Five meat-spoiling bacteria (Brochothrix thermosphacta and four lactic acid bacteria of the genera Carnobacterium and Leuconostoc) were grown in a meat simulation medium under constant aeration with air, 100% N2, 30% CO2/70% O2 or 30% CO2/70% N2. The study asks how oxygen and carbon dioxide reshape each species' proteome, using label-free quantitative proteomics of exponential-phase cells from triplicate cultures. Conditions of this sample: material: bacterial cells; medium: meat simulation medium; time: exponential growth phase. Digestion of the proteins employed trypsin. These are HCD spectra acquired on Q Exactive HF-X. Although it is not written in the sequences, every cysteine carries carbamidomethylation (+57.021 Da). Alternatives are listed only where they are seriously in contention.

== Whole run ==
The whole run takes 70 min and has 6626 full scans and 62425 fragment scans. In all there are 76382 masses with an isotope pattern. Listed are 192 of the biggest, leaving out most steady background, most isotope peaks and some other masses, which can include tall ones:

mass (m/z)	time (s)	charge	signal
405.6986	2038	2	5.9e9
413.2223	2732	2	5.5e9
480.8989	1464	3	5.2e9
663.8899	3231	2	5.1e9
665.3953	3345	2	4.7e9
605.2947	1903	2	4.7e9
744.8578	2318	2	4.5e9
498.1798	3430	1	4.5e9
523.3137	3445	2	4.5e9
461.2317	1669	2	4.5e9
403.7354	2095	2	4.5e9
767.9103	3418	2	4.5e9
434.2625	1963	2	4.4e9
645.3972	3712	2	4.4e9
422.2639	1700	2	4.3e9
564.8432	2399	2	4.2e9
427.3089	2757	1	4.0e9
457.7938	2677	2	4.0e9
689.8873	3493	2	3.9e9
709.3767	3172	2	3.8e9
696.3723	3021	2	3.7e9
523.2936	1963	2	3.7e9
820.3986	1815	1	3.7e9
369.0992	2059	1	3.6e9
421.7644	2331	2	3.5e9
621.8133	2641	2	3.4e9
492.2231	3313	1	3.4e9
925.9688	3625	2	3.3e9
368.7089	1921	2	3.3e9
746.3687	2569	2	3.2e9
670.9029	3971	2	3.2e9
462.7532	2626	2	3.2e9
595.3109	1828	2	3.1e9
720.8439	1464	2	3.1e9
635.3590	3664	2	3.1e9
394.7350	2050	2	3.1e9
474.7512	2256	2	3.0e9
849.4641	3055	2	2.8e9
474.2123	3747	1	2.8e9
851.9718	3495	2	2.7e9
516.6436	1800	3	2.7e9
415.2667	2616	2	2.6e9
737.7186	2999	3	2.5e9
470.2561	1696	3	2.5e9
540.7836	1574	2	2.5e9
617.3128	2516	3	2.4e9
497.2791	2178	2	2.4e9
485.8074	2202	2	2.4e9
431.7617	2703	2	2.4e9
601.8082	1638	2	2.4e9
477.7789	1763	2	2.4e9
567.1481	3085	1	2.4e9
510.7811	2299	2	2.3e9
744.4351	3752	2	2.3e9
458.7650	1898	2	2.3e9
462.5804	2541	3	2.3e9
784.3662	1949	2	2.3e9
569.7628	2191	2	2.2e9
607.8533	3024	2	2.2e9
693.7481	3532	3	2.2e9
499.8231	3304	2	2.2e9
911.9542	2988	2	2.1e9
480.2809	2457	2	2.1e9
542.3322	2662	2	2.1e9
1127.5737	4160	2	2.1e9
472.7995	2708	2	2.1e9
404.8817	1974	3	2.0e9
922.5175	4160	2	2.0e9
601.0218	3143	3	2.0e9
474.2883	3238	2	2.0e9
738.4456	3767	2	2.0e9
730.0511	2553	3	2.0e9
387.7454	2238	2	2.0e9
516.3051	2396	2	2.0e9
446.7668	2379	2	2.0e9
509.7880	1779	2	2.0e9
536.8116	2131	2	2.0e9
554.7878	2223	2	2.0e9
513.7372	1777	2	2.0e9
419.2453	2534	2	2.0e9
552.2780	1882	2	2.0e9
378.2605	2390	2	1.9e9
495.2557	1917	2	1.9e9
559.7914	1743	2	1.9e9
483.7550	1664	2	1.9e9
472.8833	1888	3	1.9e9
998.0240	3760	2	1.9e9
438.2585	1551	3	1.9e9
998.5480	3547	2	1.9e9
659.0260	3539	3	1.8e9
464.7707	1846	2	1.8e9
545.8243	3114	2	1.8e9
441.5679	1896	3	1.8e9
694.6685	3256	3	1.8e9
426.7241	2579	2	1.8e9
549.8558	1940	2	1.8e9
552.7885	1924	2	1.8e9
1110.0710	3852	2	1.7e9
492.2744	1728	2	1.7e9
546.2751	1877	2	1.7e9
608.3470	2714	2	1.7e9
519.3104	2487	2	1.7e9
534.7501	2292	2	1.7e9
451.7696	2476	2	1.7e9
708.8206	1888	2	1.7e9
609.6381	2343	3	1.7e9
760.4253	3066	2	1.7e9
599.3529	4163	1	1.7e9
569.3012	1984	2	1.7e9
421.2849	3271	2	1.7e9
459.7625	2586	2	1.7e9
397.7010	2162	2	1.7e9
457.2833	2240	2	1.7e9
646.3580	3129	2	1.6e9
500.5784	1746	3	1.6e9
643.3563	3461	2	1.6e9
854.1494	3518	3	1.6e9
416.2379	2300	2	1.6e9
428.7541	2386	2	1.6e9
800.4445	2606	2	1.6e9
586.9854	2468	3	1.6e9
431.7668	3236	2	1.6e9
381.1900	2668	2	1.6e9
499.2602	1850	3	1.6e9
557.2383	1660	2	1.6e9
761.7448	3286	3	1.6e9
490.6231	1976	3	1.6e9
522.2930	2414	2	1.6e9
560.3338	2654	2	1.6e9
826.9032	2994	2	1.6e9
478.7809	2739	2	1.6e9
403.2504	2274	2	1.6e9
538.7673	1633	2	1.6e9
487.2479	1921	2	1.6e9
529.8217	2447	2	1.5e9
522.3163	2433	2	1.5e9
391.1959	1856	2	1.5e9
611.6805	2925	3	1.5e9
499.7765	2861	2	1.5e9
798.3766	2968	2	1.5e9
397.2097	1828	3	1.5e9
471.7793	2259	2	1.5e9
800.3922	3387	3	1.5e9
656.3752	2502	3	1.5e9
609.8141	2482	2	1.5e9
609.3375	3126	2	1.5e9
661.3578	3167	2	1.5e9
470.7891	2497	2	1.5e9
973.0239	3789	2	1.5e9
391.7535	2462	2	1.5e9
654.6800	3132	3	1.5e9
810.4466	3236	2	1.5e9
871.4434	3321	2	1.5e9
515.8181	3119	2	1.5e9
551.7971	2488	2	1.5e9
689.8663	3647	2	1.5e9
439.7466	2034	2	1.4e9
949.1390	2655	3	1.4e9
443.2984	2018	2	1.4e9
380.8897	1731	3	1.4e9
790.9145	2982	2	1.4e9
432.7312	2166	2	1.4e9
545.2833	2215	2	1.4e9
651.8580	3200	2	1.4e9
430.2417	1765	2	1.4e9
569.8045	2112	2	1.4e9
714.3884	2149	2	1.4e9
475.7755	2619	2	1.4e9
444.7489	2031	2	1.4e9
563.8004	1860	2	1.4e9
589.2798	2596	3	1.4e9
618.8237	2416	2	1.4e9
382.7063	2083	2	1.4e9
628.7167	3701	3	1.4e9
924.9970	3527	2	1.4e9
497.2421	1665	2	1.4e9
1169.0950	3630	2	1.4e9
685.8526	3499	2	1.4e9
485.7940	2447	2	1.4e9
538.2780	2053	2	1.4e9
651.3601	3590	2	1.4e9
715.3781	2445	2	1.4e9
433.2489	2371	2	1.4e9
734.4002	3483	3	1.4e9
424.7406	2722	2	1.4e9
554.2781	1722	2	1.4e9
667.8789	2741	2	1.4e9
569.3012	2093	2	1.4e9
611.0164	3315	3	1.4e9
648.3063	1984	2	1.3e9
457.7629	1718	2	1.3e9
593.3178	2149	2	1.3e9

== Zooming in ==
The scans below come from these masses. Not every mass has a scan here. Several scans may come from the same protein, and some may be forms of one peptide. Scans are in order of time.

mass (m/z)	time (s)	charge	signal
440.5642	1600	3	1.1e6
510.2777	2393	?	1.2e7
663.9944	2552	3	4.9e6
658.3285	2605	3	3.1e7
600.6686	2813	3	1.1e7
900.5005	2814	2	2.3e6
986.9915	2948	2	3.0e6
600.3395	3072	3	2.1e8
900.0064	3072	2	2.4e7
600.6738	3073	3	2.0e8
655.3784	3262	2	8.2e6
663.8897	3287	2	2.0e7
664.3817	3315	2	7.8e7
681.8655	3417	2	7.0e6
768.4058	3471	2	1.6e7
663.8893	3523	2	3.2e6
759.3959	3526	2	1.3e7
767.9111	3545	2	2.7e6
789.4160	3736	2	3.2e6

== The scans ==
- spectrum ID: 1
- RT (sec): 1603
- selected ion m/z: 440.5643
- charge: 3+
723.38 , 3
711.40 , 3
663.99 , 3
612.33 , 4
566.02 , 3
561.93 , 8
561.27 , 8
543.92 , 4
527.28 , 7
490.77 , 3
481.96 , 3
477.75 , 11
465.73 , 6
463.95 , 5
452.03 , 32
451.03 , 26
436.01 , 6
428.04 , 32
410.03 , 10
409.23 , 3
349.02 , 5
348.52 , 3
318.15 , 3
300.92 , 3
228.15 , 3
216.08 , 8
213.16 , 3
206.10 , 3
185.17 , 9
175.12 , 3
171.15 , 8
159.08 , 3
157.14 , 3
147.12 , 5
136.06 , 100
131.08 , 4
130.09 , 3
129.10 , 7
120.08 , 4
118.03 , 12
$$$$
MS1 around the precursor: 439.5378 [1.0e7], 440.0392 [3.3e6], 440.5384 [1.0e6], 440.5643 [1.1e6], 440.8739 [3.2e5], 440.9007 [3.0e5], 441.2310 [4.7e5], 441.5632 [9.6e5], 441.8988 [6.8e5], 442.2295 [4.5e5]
Sequences that fit:
#1 VVSGATHSSEAFK | 0.50
Source protein: Extracellular electron transfer flavoprotein PplA (pplA, A0AAW9K6Z1), if the peptide is right
Fragment assignments:
171.15 a2+
561.27 y11++
147.12 y1+
120.08 immonium F
130.09 y1-NH3+

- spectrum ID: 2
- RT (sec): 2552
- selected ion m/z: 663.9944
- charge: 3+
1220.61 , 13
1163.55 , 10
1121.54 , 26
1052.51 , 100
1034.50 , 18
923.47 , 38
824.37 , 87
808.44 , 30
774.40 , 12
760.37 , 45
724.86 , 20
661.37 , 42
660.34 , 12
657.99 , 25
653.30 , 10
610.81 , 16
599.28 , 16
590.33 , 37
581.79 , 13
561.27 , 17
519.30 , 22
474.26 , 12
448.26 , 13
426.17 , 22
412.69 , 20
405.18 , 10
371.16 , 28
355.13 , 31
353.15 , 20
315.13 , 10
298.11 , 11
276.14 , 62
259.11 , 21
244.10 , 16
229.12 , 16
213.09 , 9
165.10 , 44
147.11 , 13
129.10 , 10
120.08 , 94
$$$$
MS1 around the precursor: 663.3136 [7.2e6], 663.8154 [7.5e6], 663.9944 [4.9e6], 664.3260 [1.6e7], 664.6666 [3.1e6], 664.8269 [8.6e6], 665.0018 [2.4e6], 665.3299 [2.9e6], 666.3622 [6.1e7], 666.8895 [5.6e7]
Sequences that fit:
#1 QDAGAVEVVSGATHSSEAFK | 0.90
Source protein: Extracellular electron transfer flavoprotein PplA (pplA, A0AAW9K6Z1)
Fragment assignments:
120.08 immonium F
355.13 b4-NH3+
1121.54 y11+
657.99 p-H2O+++
426.17 b5-NH3+
724.86 y14++
1034.50 y10+
561.27 y11++
610.81 y12++
244.10 b2+
147.11 y1+
1220.61 y12+
660.34 y13++
774.40 y15++
298.11 b3-NH3+
653.30 b7-H2O+
315.13 b3+
129.10 y1-H2O+
Further peaks fit a co-eluting peptide: FQEDFAAAATTR, charge 2, m/z 664.33; its peaks: b2+ 276.14, b3+ 405.18, y4+ 448.26, y5+ 519.30, y6+ 590.33, y7+ 661.37, y8+ 808.44, y9+ 923.47, y10+ 1052.51

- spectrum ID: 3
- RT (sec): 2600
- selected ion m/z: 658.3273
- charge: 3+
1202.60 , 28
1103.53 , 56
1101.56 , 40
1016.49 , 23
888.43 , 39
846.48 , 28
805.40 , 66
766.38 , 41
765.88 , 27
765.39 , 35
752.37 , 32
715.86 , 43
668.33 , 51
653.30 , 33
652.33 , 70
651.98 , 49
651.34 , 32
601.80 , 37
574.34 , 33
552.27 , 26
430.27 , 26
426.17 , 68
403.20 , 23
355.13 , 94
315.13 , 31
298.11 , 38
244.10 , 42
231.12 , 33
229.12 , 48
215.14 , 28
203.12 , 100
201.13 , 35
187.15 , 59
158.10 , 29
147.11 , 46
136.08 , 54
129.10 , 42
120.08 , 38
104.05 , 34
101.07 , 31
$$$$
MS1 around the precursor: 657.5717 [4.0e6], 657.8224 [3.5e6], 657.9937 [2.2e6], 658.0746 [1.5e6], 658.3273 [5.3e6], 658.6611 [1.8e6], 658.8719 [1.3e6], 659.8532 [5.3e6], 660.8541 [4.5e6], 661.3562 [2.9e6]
Sequences that fit:
#1 (-17.03)-QDAGAVEVVSGATHSSEAFK | 0.90
Source protein: Extracellular electron transfer flavoprotein PplA (pplA, A0AAW9K6Z1)
Fragment assignments:
355.13 b4+
426.17 b5+
805.40 y7+
1103.53 y11-H2O+
668.33 y6+
229.12 internal VE
147.11 y1+
715.86 y14-H2O++
244.10 internal DAG
129.10 y1-H2O+
766.38 y15-NH3++ isotope
888.43 y8-H2O+
120.08 immonium F
298.11 b3+
601.80 y12-H2O++
765.39 y15-H2O++
201.13 internal VE-CO
651.34 y13-H2O++
101.07 immonium Q
315.13 internal DAGA
1202.60 y12-H2O+
765.88 y15-NH3++
552.27 y11-H2O++
1016.49 y10-H2O+
403.20 y7++

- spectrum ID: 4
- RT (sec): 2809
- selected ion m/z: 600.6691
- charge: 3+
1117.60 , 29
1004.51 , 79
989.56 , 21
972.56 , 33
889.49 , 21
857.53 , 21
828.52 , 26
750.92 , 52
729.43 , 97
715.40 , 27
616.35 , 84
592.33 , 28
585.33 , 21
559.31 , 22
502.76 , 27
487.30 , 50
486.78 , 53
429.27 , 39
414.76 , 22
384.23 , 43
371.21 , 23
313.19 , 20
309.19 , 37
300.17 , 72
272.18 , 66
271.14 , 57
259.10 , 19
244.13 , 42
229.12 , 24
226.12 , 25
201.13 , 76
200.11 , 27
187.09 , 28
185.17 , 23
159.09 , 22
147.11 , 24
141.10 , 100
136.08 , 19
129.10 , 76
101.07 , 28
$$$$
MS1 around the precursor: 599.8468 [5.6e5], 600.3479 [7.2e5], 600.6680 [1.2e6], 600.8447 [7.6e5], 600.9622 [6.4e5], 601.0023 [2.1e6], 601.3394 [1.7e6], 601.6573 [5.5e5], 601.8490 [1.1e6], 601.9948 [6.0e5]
Sequences that fit:
#1 LWAAQLIN(+0.98)AAQKGDTAK | 0.90
Source protein: Extracellular electron transfer flavoprotein PplA (pplA, A0AAW9K6Z1)
Fragment assignments:
1004.51 y10+
201.13 y2-NH3+
129.10 y1-H2O+
300.17 b2+
272.18 a2+
271.14 internal AAQ
750.92 y15++
384.23 internal AAQL
1117.60 y11+
101.07 immonium Q
715.40 y14++
502.76 y10++
147.11 y1+
371.21 b3+
159.09 immonium W
559.31 y11++
889.49 y9+
313.19 internal AQL

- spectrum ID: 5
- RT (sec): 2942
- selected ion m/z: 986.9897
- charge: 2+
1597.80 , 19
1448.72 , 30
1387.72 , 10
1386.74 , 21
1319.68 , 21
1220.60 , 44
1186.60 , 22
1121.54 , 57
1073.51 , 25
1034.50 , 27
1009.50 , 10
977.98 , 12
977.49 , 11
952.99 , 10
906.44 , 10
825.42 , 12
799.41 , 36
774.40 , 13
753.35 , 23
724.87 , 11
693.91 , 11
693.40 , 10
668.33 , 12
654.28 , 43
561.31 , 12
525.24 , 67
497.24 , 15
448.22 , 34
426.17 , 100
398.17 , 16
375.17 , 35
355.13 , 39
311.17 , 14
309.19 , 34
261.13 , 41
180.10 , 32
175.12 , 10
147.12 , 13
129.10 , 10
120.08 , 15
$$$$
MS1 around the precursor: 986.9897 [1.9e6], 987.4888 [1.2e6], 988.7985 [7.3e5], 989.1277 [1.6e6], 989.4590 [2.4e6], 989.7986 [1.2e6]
The same neutral mass as scan 3, at another charge, but 6 min later. Shared peaks include that scan's b4+, b5+, y1+ and y6+.
Sequences that fit:
#1 (-17.03)-QDAGAVEVVSGATHSSEAFK | 0.90
Source protein: Extracellular electron transfer flavoprotein PplA (pplA, A0AAW9K6Z1)
Fragment assignments:
426.17 b5+
525.24 b6+
1121.54 y11+
1220.60 y12+
654.28 b7+
355.13 b4+
1448.72 y14+
1034.50 y10+
753.35 b8+
1319.68 y13+
398.17 a5+
120.08 immonium F
497.24 a6+
147.12 y1+
774.40 y15++
668.33 y6+
977.98 p-H2O++
977.49 y9+
724.87 y14++
129.10 y1-H2O+
906.44 y8+
Further peaks fit a co-eluting peptide: IM(+15.99)NPGGSIITM(+15.99)TYIGSER, charge 2, m/z 986.49; its peaks: y1+ 175.12, b2+ 261.13, b3+ 375.17, y4+ 448.22, y7+ 825.42, y9+ 1073.51, y10+ 1186.60, y15+ 1597.80

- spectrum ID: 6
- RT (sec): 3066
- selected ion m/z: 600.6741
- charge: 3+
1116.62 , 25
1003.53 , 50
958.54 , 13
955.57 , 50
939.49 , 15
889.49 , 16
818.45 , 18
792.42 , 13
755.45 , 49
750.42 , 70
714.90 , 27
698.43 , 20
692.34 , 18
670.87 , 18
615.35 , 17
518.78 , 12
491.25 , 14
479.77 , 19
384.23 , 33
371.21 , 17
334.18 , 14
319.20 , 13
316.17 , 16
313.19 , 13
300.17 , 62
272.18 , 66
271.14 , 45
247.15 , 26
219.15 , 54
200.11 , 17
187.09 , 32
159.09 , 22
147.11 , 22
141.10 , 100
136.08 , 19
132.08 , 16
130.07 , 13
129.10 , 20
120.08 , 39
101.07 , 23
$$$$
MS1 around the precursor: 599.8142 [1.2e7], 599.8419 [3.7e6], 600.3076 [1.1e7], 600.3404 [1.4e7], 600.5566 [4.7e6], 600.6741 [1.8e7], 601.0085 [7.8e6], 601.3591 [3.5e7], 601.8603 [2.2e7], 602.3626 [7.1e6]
Sequences that fit:
#1 LWAAQLINAAQKGDTAK with an M+1 precursor | 0.99
Source protein: Extracellular electron transfer flavoprotein PplA (pplA, A0AAW9K6Z1)
Fragment assignments:
750.42 y15++
272.18 a2+
300.17 b2+
1003.53 y10+
271.14 internal AAQ
384.23 internal AAQL
714.90 y14++
1116.62 y11+
101.07 immonium Q
147.11 y1+
159.09 immonium W
129.10 y1-H2O+
818.45 y8+
670.87 y13-NH3++
615.35 y12++
371.21 b3+
889.49 y9+
491.25 y5+
313.19 internal AQL
319.20 y3+

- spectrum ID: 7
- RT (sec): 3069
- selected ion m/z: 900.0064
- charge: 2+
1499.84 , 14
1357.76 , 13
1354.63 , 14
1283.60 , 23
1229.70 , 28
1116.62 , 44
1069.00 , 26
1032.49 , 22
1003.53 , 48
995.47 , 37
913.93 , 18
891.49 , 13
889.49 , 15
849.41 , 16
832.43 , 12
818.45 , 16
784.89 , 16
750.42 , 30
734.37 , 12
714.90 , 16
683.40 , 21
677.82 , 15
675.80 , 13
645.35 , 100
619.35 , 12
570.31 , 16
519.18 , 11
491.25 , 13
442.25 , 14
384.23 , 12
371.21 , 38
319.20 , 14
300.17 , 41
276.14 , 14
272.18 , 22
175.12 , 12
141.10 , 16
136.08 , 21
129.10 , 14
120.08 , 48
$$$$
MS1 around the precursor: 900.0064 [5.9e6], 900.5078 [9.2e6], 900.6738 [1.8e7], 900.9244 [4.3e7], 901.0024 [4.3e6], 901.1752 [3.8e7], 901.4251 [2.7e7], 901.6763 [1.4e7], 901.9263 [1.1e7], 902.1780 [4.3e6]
Relative to scan 4, this peptide measures about 0.99 Da lighter. Recurring here: scan 4's b2+, b3+ and y9+. Shifted by that mass, divided by the ion's charge: that scan's y10+ to 1003.53, y11+ to 1116.62, y14++ to 714.90, y15++ to 750.42.
Sequences that fit:
#1 LWAAQLINAAQKGDTAK | 0.99
Source protein: Extracellular electron transfer flavoprotein PplA (pplA, A0AAW9K6Z1)
Fragment assignments:
1003.53 y10+
1116.62 y11+
300.17 b2+
371.21 b3+
750.42 y15++
1229.70 y12+
272.18 a2+
683.40 b6+
818.45 y8+
714.90 y14++
570.31 b5+
889.49 y9+
442.25 b4+
1499.84 y15+
129.10 y1-H2O+
319.20 y3+
1357.76 y13+
891.49 p-NH3++
491.25 y5+
619.35 y6+
384.23 internal AAQL

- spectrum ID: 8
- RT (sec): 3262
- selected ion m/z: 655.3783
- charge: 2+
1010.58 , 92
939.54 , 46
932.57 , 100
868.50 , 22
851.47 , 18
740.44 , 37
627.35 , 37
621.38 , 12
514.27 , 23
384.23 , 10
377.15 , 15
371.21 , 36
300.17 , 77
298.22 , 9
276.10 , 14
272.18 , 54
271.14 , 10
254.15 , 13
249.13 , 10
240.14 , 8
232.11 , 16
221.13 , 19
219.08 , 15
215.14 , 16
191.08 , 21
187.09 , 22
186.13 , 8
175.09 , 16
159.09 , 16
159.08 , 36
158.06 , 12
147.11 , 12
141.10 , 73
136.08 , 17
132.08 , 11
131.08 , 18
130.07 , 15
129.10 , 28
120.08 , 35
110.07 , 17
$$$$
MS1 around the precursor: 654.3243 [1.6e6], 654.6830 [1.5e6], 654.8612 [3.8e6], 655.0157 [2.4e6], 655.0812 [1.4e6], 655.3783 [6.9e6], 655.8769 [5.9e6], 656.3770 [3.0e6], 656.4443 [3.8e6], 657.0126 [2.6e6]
Compared with scan 7, the neutral mass is about 489.26 Da lighter. Recurring here: scan 7's b2+ and b3+. Shifted by that mass: scan 7's y10+ to 514.27 (y5+ here), y11+ to 627.35 (y6+ here), y12+ to 740.44 (y7+ here), y13+ to 868.50 (y8+ here), y15+ to 1010.58 (y10+ here).
Sequences that fit:
#1 LWAAQLINAAQ(-17.03)K | 0.55
#2 LWAAQLIN(-17.03)AAQK | 0.15
Source protein: Extracellular electron transfer flavoprotein PplA (pplA, A0AAW9K6Z1), if the peptide is right
Fragment assignments (best match):
1010.58 y10+
300.17 b2+
272.18 a2+
939.54 y9+
627.35 y6+
740.44 y7+
371.21 b3+
129.10 y1-H2O+
514.27 y5+
868.50 y8+
851.47 y8-NH3+
159.09 immonium W
147.11 y1+
384.23 internal AAQL
271.14 internal AAQ
240.14 y2-H2O+

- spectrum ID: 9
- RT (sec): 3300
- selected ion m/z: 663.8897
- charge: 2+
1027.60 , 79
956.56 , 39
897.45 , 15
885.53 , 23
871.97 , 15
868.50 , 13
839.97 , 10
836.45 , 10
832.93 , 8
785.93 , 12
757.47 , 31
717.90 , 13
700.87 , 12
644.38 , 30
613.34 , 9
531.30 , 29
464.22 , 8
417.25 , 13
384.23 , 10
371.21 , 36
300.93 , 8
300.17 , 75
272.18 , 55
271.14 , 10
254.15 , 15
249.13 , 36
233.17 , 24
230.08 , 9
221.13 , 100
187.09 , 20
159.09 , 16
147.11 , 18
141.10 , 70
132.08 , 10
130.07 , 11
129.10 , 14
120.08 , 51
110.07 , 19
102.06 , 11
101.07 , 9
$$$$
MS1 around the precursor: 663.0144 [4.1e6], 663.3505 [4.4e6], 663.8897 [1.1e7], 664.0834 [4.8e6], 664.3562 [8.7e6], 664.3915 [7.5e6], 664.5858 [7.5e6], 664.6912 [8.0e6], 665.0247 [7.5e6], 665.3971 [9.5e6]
Relative to scan 7, this peptide measures about 472.23 Da lighter. Recurring here: scan 7's b2+ and b3+. Shifted by that mass: scan 7's y6+ to 147.11 (y1+ here), y9+ to 417.25 (y4+ here), y10+ to 531.30 (y5+ here), y11+ to 644.38 (y6+ here), y12+ to 757.47 (y7+ here).
Sequences that fit:
#1 LWAAQLINAAQK | 0.99
Source protein: Extracellular electron transfer flavoprotein PplA (pplA, A0AAW9K6Z1)
Fragment assignments:
1027.60 y10+
300.17 b2+
272.18 a2+
956.56 y9+
371.21 b3+
757.47 y7+
644.38 y6+
531.30 y5+
885.53 y8+
147.11 y1+
159.09 immonium W
129.10 y1-H2O+
417.25 y4+
868.50 y8-NH3+
271.14 internal AAQ
384.23 internal AAQL
101.07 immonium Q

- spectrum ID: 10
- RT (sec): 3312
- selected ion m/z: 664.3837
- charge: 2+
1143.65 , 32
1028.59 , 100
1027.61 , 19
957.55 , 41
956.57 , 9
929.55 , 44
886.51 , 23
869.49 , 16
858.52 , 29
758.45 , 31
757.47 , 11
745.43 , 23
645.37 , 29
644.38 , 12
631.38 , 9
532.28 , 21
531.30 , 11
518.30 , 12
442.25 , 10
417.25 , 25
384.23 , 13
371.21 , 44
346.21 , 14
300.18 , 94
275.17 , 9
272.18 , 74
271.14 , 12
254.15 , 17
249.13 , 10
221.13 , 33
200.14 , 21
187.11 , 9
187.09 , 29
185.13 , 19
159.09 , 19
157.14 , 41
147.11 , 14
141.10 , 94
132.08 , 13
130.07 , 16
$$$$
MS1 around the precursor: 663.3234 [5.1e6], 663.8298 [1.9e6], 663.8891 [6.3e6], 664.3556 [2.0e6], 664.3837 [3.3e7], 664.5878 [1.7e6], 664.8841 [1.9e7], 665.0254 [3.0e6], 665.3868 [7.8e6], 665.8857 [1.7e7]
Sequences that fit:
#1 LWAAQLINAAEK | 0.99
Source protein: Extracellular electron transfer flavoprotein PplA (pplA, A0AAW9K6Z1) (or a close relative)
Fragment assignments:
1028.59 y10+
300.18 b2+
272.18 a2+
371.21 b3+
957.55 y9+
758.45 y7+
645.37 y6+
886.51 y8+
532.28 y5+
159.09 immonium W
869.49 y8-NH3+
147.11 y1+
384.23 internal AAQL
271.14 internal AAQ
442.25 b4+

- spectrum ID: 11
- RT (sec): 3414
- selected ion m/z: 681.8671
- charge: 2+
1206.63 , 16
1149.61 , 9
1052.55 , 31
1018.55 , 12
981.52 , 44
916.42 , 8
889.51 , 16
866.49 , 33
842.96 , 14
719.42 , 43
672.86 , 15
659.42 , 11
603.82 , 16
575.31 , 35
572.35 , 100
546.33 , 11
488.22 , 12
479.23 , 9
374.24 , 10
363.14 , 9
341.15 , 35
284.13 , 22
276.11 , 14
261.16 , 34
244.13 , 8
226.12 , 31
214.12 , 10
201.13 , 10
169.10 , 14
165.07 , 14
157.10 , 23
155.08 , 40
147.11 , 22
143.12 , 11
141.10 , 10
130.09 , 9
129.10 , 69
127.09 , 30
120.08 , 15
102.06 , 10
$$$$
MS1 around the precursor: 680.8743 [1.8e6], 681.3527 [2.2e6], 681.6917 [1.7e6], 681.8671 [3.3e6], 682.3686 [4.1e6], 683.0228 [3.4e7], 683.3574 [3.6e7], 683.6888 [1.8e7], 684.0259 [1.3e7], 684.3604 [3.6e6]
Sequences that fit:
#1 GVGPADFFPTLNK | 0.99
Source protein: Extracellular electron transfer flavoprotein PplA (pplA, A0AAW9K6Z1)
Fragment assignments:
572.35 y5+
129.10 a2+
981.52 y8+
719.42 y6+
155.08 internal GP
341.15 internal GPAD
575.31 y10++
261.16 y2+
866.49 y7+
1052.55 y9+
226.12 internal GPA
127.09 internal GP-CO
157.10 b2+
147.11 y1+
284.13 internal PAD
603.82 y11++
1206.63 y11+
672.86 p-H2O++
120.08 immonium F
169.10 internal PA
214.12 b3+
141.10 internal PA-CO
130.09 y1-NH3+
479.23 b6-H2O+
1149.61 y10+
244.13 y2-NH3+

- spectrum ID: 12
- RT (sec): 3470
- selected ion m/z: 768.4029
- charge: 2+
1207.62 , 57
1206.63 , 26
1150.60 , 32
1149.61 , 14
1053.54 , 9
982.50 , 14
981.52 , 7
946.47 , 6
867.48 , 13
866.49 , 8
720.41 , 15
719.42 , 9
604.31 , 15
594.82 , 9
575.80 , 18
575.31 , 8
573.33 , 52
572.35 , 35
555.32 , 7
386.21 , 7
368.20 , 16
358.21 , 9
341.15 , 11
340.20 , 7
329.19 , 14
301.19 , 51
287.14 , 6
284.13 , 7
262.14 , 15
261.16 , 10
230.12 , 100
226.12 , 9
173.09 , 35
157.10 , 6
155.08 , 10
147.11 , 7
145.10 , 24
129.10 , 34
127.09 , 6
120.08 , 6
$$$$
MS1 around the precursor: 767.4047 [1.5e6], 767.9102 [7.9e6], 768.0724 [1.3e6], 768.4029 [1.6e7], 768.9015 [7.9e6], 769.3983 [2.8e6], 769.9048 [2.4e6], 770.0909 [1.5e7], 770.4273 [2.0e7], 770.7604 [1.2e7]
Sequences that fit:
#1 TAGVGPADFFPTLN(+0.98)K | 0.95
Source protein: Extracellular electron transfer flavoprotein PplA (pplA, A0AAW9K6Z1)
Fragment assignments:
230.12 b3+
1207.62 y11+
573.33 y5+
301.19 a4+
173.09 b2+
129.10 y1-H2O+
1150.60 y10+
145.10 a2+
575.80 y10++
368.20 b5-H2O+
262.14 y2+
720.41 y6+
604.31 y11++
329.19 b4+
982.50 y8+
867.48 y7+
341.15 internal GPAD
155.08 b2-H2O+
226.12 internal GPA
358.21 a5+
1053.54 y9+
284.13 internal PAD
386.21 b5+
147.11 y1+
555.32 y5-H2O+
157.10 internal GV
120.08 immonium F

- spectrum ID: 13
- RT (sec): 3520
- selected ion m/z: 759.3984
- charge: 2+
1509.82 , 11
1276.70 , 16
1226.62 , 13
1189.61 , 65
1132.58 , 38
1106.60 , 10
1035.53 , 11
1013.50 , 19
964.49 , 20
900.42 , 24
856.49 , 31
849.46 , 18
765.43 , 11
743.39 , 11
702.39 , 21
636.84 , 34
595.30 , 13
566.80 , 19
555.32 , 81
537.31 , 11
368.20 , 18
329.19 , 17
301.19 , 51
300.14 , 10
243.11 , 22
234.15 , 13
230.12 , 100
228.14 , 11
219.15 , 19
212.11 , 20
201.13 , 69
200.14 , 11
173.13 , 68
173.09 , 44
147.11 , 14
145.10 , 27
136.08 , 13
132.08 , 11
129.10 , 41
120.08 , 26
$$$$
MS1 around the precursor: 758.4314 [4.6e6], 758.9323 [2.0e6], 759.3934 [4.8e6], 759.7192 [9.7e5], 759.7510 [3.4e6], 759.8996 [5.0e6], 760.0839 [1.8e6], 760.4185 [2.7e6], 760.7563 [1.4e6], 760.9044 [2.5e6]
Against scan 12, the neutral mass is about 18.01 Da lighter. The peaks in common include that scan's b2+, b3+, b4+ and y1+. Moved by the same mass: scan 12's y5+ to 555.32, y6+ to 702.39, y7+ to 849.46, y8+ to 964.49, y9+ to 1035.53.
Sequences that fit:
#1 TAGVGPADFFPTLN(-17.03)K | 0.70
Source protein: Extracellular electron transfer flavoprotein PplA (pplA, A0AAW9K6Z1), if the peptide is right
Fragment assignments:
230.12 b3+
555.32 y5+
1189.61 y11+
301.19 a4+
173.09 b2+
129.10 y1-H2O+
1132.58 y10+
145.10 a2+
120.08 immonium F
702.39 y6+
212.11 b3-H2O+
964.49 y8+
566.80 y10++
849.46 y7+
368.20 b5-H2O+
329.19 b4+
147.11 y1+
595.30 y11++
1035.53 y9+
228.14 internal AGV
537.31 y5-H2O+

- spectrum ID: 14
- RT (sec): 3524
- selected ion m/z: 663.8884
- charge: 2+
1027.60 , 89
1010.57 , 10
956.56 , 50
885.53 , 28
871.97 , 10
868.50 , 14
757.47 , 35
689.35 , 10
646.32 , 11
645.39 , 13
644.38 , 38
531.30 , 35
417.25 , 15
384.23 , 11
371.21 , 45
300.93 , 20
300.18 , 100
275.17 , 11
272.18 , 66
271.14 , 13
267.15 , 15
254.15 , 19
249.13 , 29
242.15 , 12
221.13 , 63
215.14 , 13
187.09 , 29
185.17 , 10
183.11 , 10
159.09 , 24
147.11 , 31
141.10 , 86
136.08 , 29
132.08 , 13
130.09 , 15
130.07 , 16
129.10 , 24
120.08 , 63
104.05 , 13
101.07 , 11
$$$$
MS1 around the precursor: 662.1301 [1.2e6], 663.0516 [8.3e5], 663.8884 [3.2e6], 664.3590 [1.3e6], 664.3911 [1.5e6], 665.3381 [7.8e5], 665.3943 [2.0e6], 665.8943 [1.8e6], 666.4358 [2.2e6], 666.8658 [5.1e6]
Same precursor as scan 9, but 4 min later. Shared peaks include that scan's y1+, y4+, y5+, y6+, y7+, y8+, y9+ and y10+.
Sequences that fit:
#1 LWAAQLINAAQK | 0.99
Source protein: Extracellular electron transfer flavoprotein PplA (pplA, A0AAW9K6Z1)
Fragment assignments:
300.18 b2+
1027.60 y10+
272.18 a2+
956.56 y9+
371.21 b3+
644.38 y6+
757.47 y7+
531.30 y5+
147.11 y1+
885.53 y8+
129.10 y1-H2O+
159.09 immonium W
417.25 y4+
130.09 y1-NH3+
868.50 y8-NH3+
271.14 internal AAQ
242.15 internal QL
275.17 y2+
384.23 internal AAQL
101.07 immonium Q
1010.57 y10-NH3+

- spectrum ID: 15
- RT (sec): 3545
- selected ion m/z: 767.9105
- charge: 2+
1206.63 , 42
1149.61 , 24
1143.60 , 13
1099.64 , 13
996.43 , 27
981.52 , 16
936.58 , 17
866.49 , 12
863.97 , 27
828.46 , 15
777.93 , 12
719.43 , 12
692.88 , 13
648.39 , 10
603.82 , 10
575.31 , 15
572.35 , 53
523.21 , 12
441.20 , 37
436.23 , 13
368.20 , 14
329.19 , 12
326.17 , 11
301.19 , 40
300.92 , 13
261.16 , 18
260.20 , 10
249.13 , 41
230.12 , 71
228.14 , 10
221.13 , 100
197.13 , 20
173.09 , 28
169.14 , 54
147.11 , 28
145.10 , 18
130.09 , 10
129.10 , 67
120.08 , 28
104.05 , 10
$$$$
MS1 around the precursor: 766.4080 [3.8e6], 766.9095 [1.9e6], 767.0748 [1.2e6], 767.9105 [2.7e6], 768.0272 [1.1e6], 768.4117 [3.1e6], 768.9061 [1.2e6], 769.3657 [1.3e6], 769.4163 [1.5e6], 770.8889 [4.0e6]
Against scan 12, the neutral mass is about 0.98 Da lighter. The peaks in common include scan 12's b2+, b3+, b4+ and y1+. Moved by the same mass: scan 12's y2+ to 261.16, y5+ to 572.35, y7+ to 866.49, y8+ to 981.52, y10+ to 1149.61.
Sequences that fit:
#1 TAGVGPADFFPTLNK | 0.99
Source protein: Extracellular electron transfer flavoprotein PplA (pplA, A0AAW9K6Z1)
Fragment assignments:
230.12 b3+
129.10 y1-H2O+
572.35 y5+
1206.63 y11+
301.19 a4+
120.08 immonium F
173.09 b2+
147.11 y1+
1149.61 y10+
145.10 a2+
261.16 y2+
981.52 y8+
575.31 y10++
368.20 b5-H2O+
329.19 b4+
866.49 y7+
603.82 y11++
228.14 internal LN
130.09 y1-NH3+

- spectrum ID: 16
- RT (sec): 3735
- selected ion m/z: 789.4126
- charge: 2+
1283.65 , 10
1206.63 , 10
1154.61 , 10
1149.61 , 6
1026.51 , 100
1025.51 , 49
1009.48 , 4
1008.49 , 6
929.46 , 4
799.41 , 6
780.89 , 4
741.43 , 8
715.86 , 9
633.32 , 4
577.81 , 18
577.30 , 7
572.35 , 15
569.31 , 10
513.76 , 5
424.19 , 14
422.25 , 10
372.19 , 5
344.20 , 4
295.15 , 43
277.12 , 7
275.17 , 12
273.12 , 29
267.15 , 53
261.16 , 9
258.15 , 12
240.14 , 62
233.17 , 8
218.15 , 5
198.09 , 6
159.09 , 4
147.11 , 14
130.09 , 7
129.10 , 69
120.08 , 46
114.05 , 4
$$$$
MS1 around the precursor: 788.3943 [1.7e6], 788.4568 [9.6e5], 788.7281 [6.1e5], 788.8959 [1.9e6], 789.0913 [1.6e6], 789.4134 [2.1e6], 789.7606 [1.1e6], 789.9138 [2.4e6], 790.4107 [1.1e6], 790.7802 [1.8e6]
Sequences that fit:
#1 (+43.01)-TAGVGPADFFPTLNK | 0.40
Source protein: Extracellular electron transfer flavoprotein PplA (pplA, A0AAW9K6Z1), if the peptide is right
Fragment assignments:
129.10 y1-H2O+
120.08 immonium F
273.12 b3+
572.35 y5+
147.11 y1+
1206.63 y11+
261.16 y2+
130.09 y1-NH3+
198.09 b2-H2O+
1149.61 y10+
372.19 b4+
780.89 p-NH3++
344.20 a4+

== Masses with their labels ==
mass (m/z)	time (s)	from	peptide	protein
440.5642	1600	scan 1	VVSGATHSSEAFK (only a guess)	pplA, if the peptide is right
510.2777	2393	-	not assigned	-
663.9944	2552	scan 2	QDAGAVEVVSGATHSSEAFK	pplA
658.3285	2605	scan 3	(-17.03)-QDAGAVEVVSGATHSSEAFK	pplA
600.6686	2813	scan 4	LWAAQLIN(+0.98)AAQKGDTAK	pplA
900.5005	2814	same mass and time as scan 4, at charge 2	LWAAQLIN(+0.98)AAQKGDTAK	pplA
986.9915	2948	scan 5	(-17.03)-QDAGAVEVVSGATHSSEAFK	pplA
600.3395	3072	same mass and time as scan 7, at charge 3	LWAAQLINAAQKGDTAK	pplA
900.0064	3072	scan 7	LWAAQLINAAQKGDTAK	pplA
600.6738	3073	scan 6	LWAAQLINAAQKGDTAK with an M+1 precursor	pplA
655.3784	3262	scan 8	LWAAQLINAAQ(-17.03)K (uncertain)	pplA, if the peptide is right
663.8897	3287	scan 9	LWAAQLINAAQK	pplA
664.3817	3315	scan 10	LWAAQLINAAEK	pplA (or a close relative)
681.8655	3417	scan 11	GVGPADFFPTLNK	pplA
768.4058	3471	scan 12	TAGVGPADFFPTLN(+0.98)K	pplA
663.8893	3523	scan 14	LWAAQLINAAQK	pplA
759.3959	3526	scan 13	TAGVGPADFFPTLN(-17.03)K (uncertain)	pplA, if the peptide is right
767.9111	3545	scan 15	TAGVGPADFFPTLNK	pplA
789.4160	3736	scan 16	(+43.01)-TAGVGPADFFPTLNK (only a guess)	pplA, if the peptide is right

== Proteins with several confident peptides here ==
- Scans 2, 3, 4, 5, 6, 7, 9, 10, 11, 12, 14 and 15: 6 peptides of Extracellular electron transfer flavoprotein PplA (pplA, A0AAW9K6Z1). These scans cover residues 244-258 and 264-300 of its 312 residues. 1 of the peptides could also come from a close relative. Scans 1, 8, 13 and 16 may belong here too.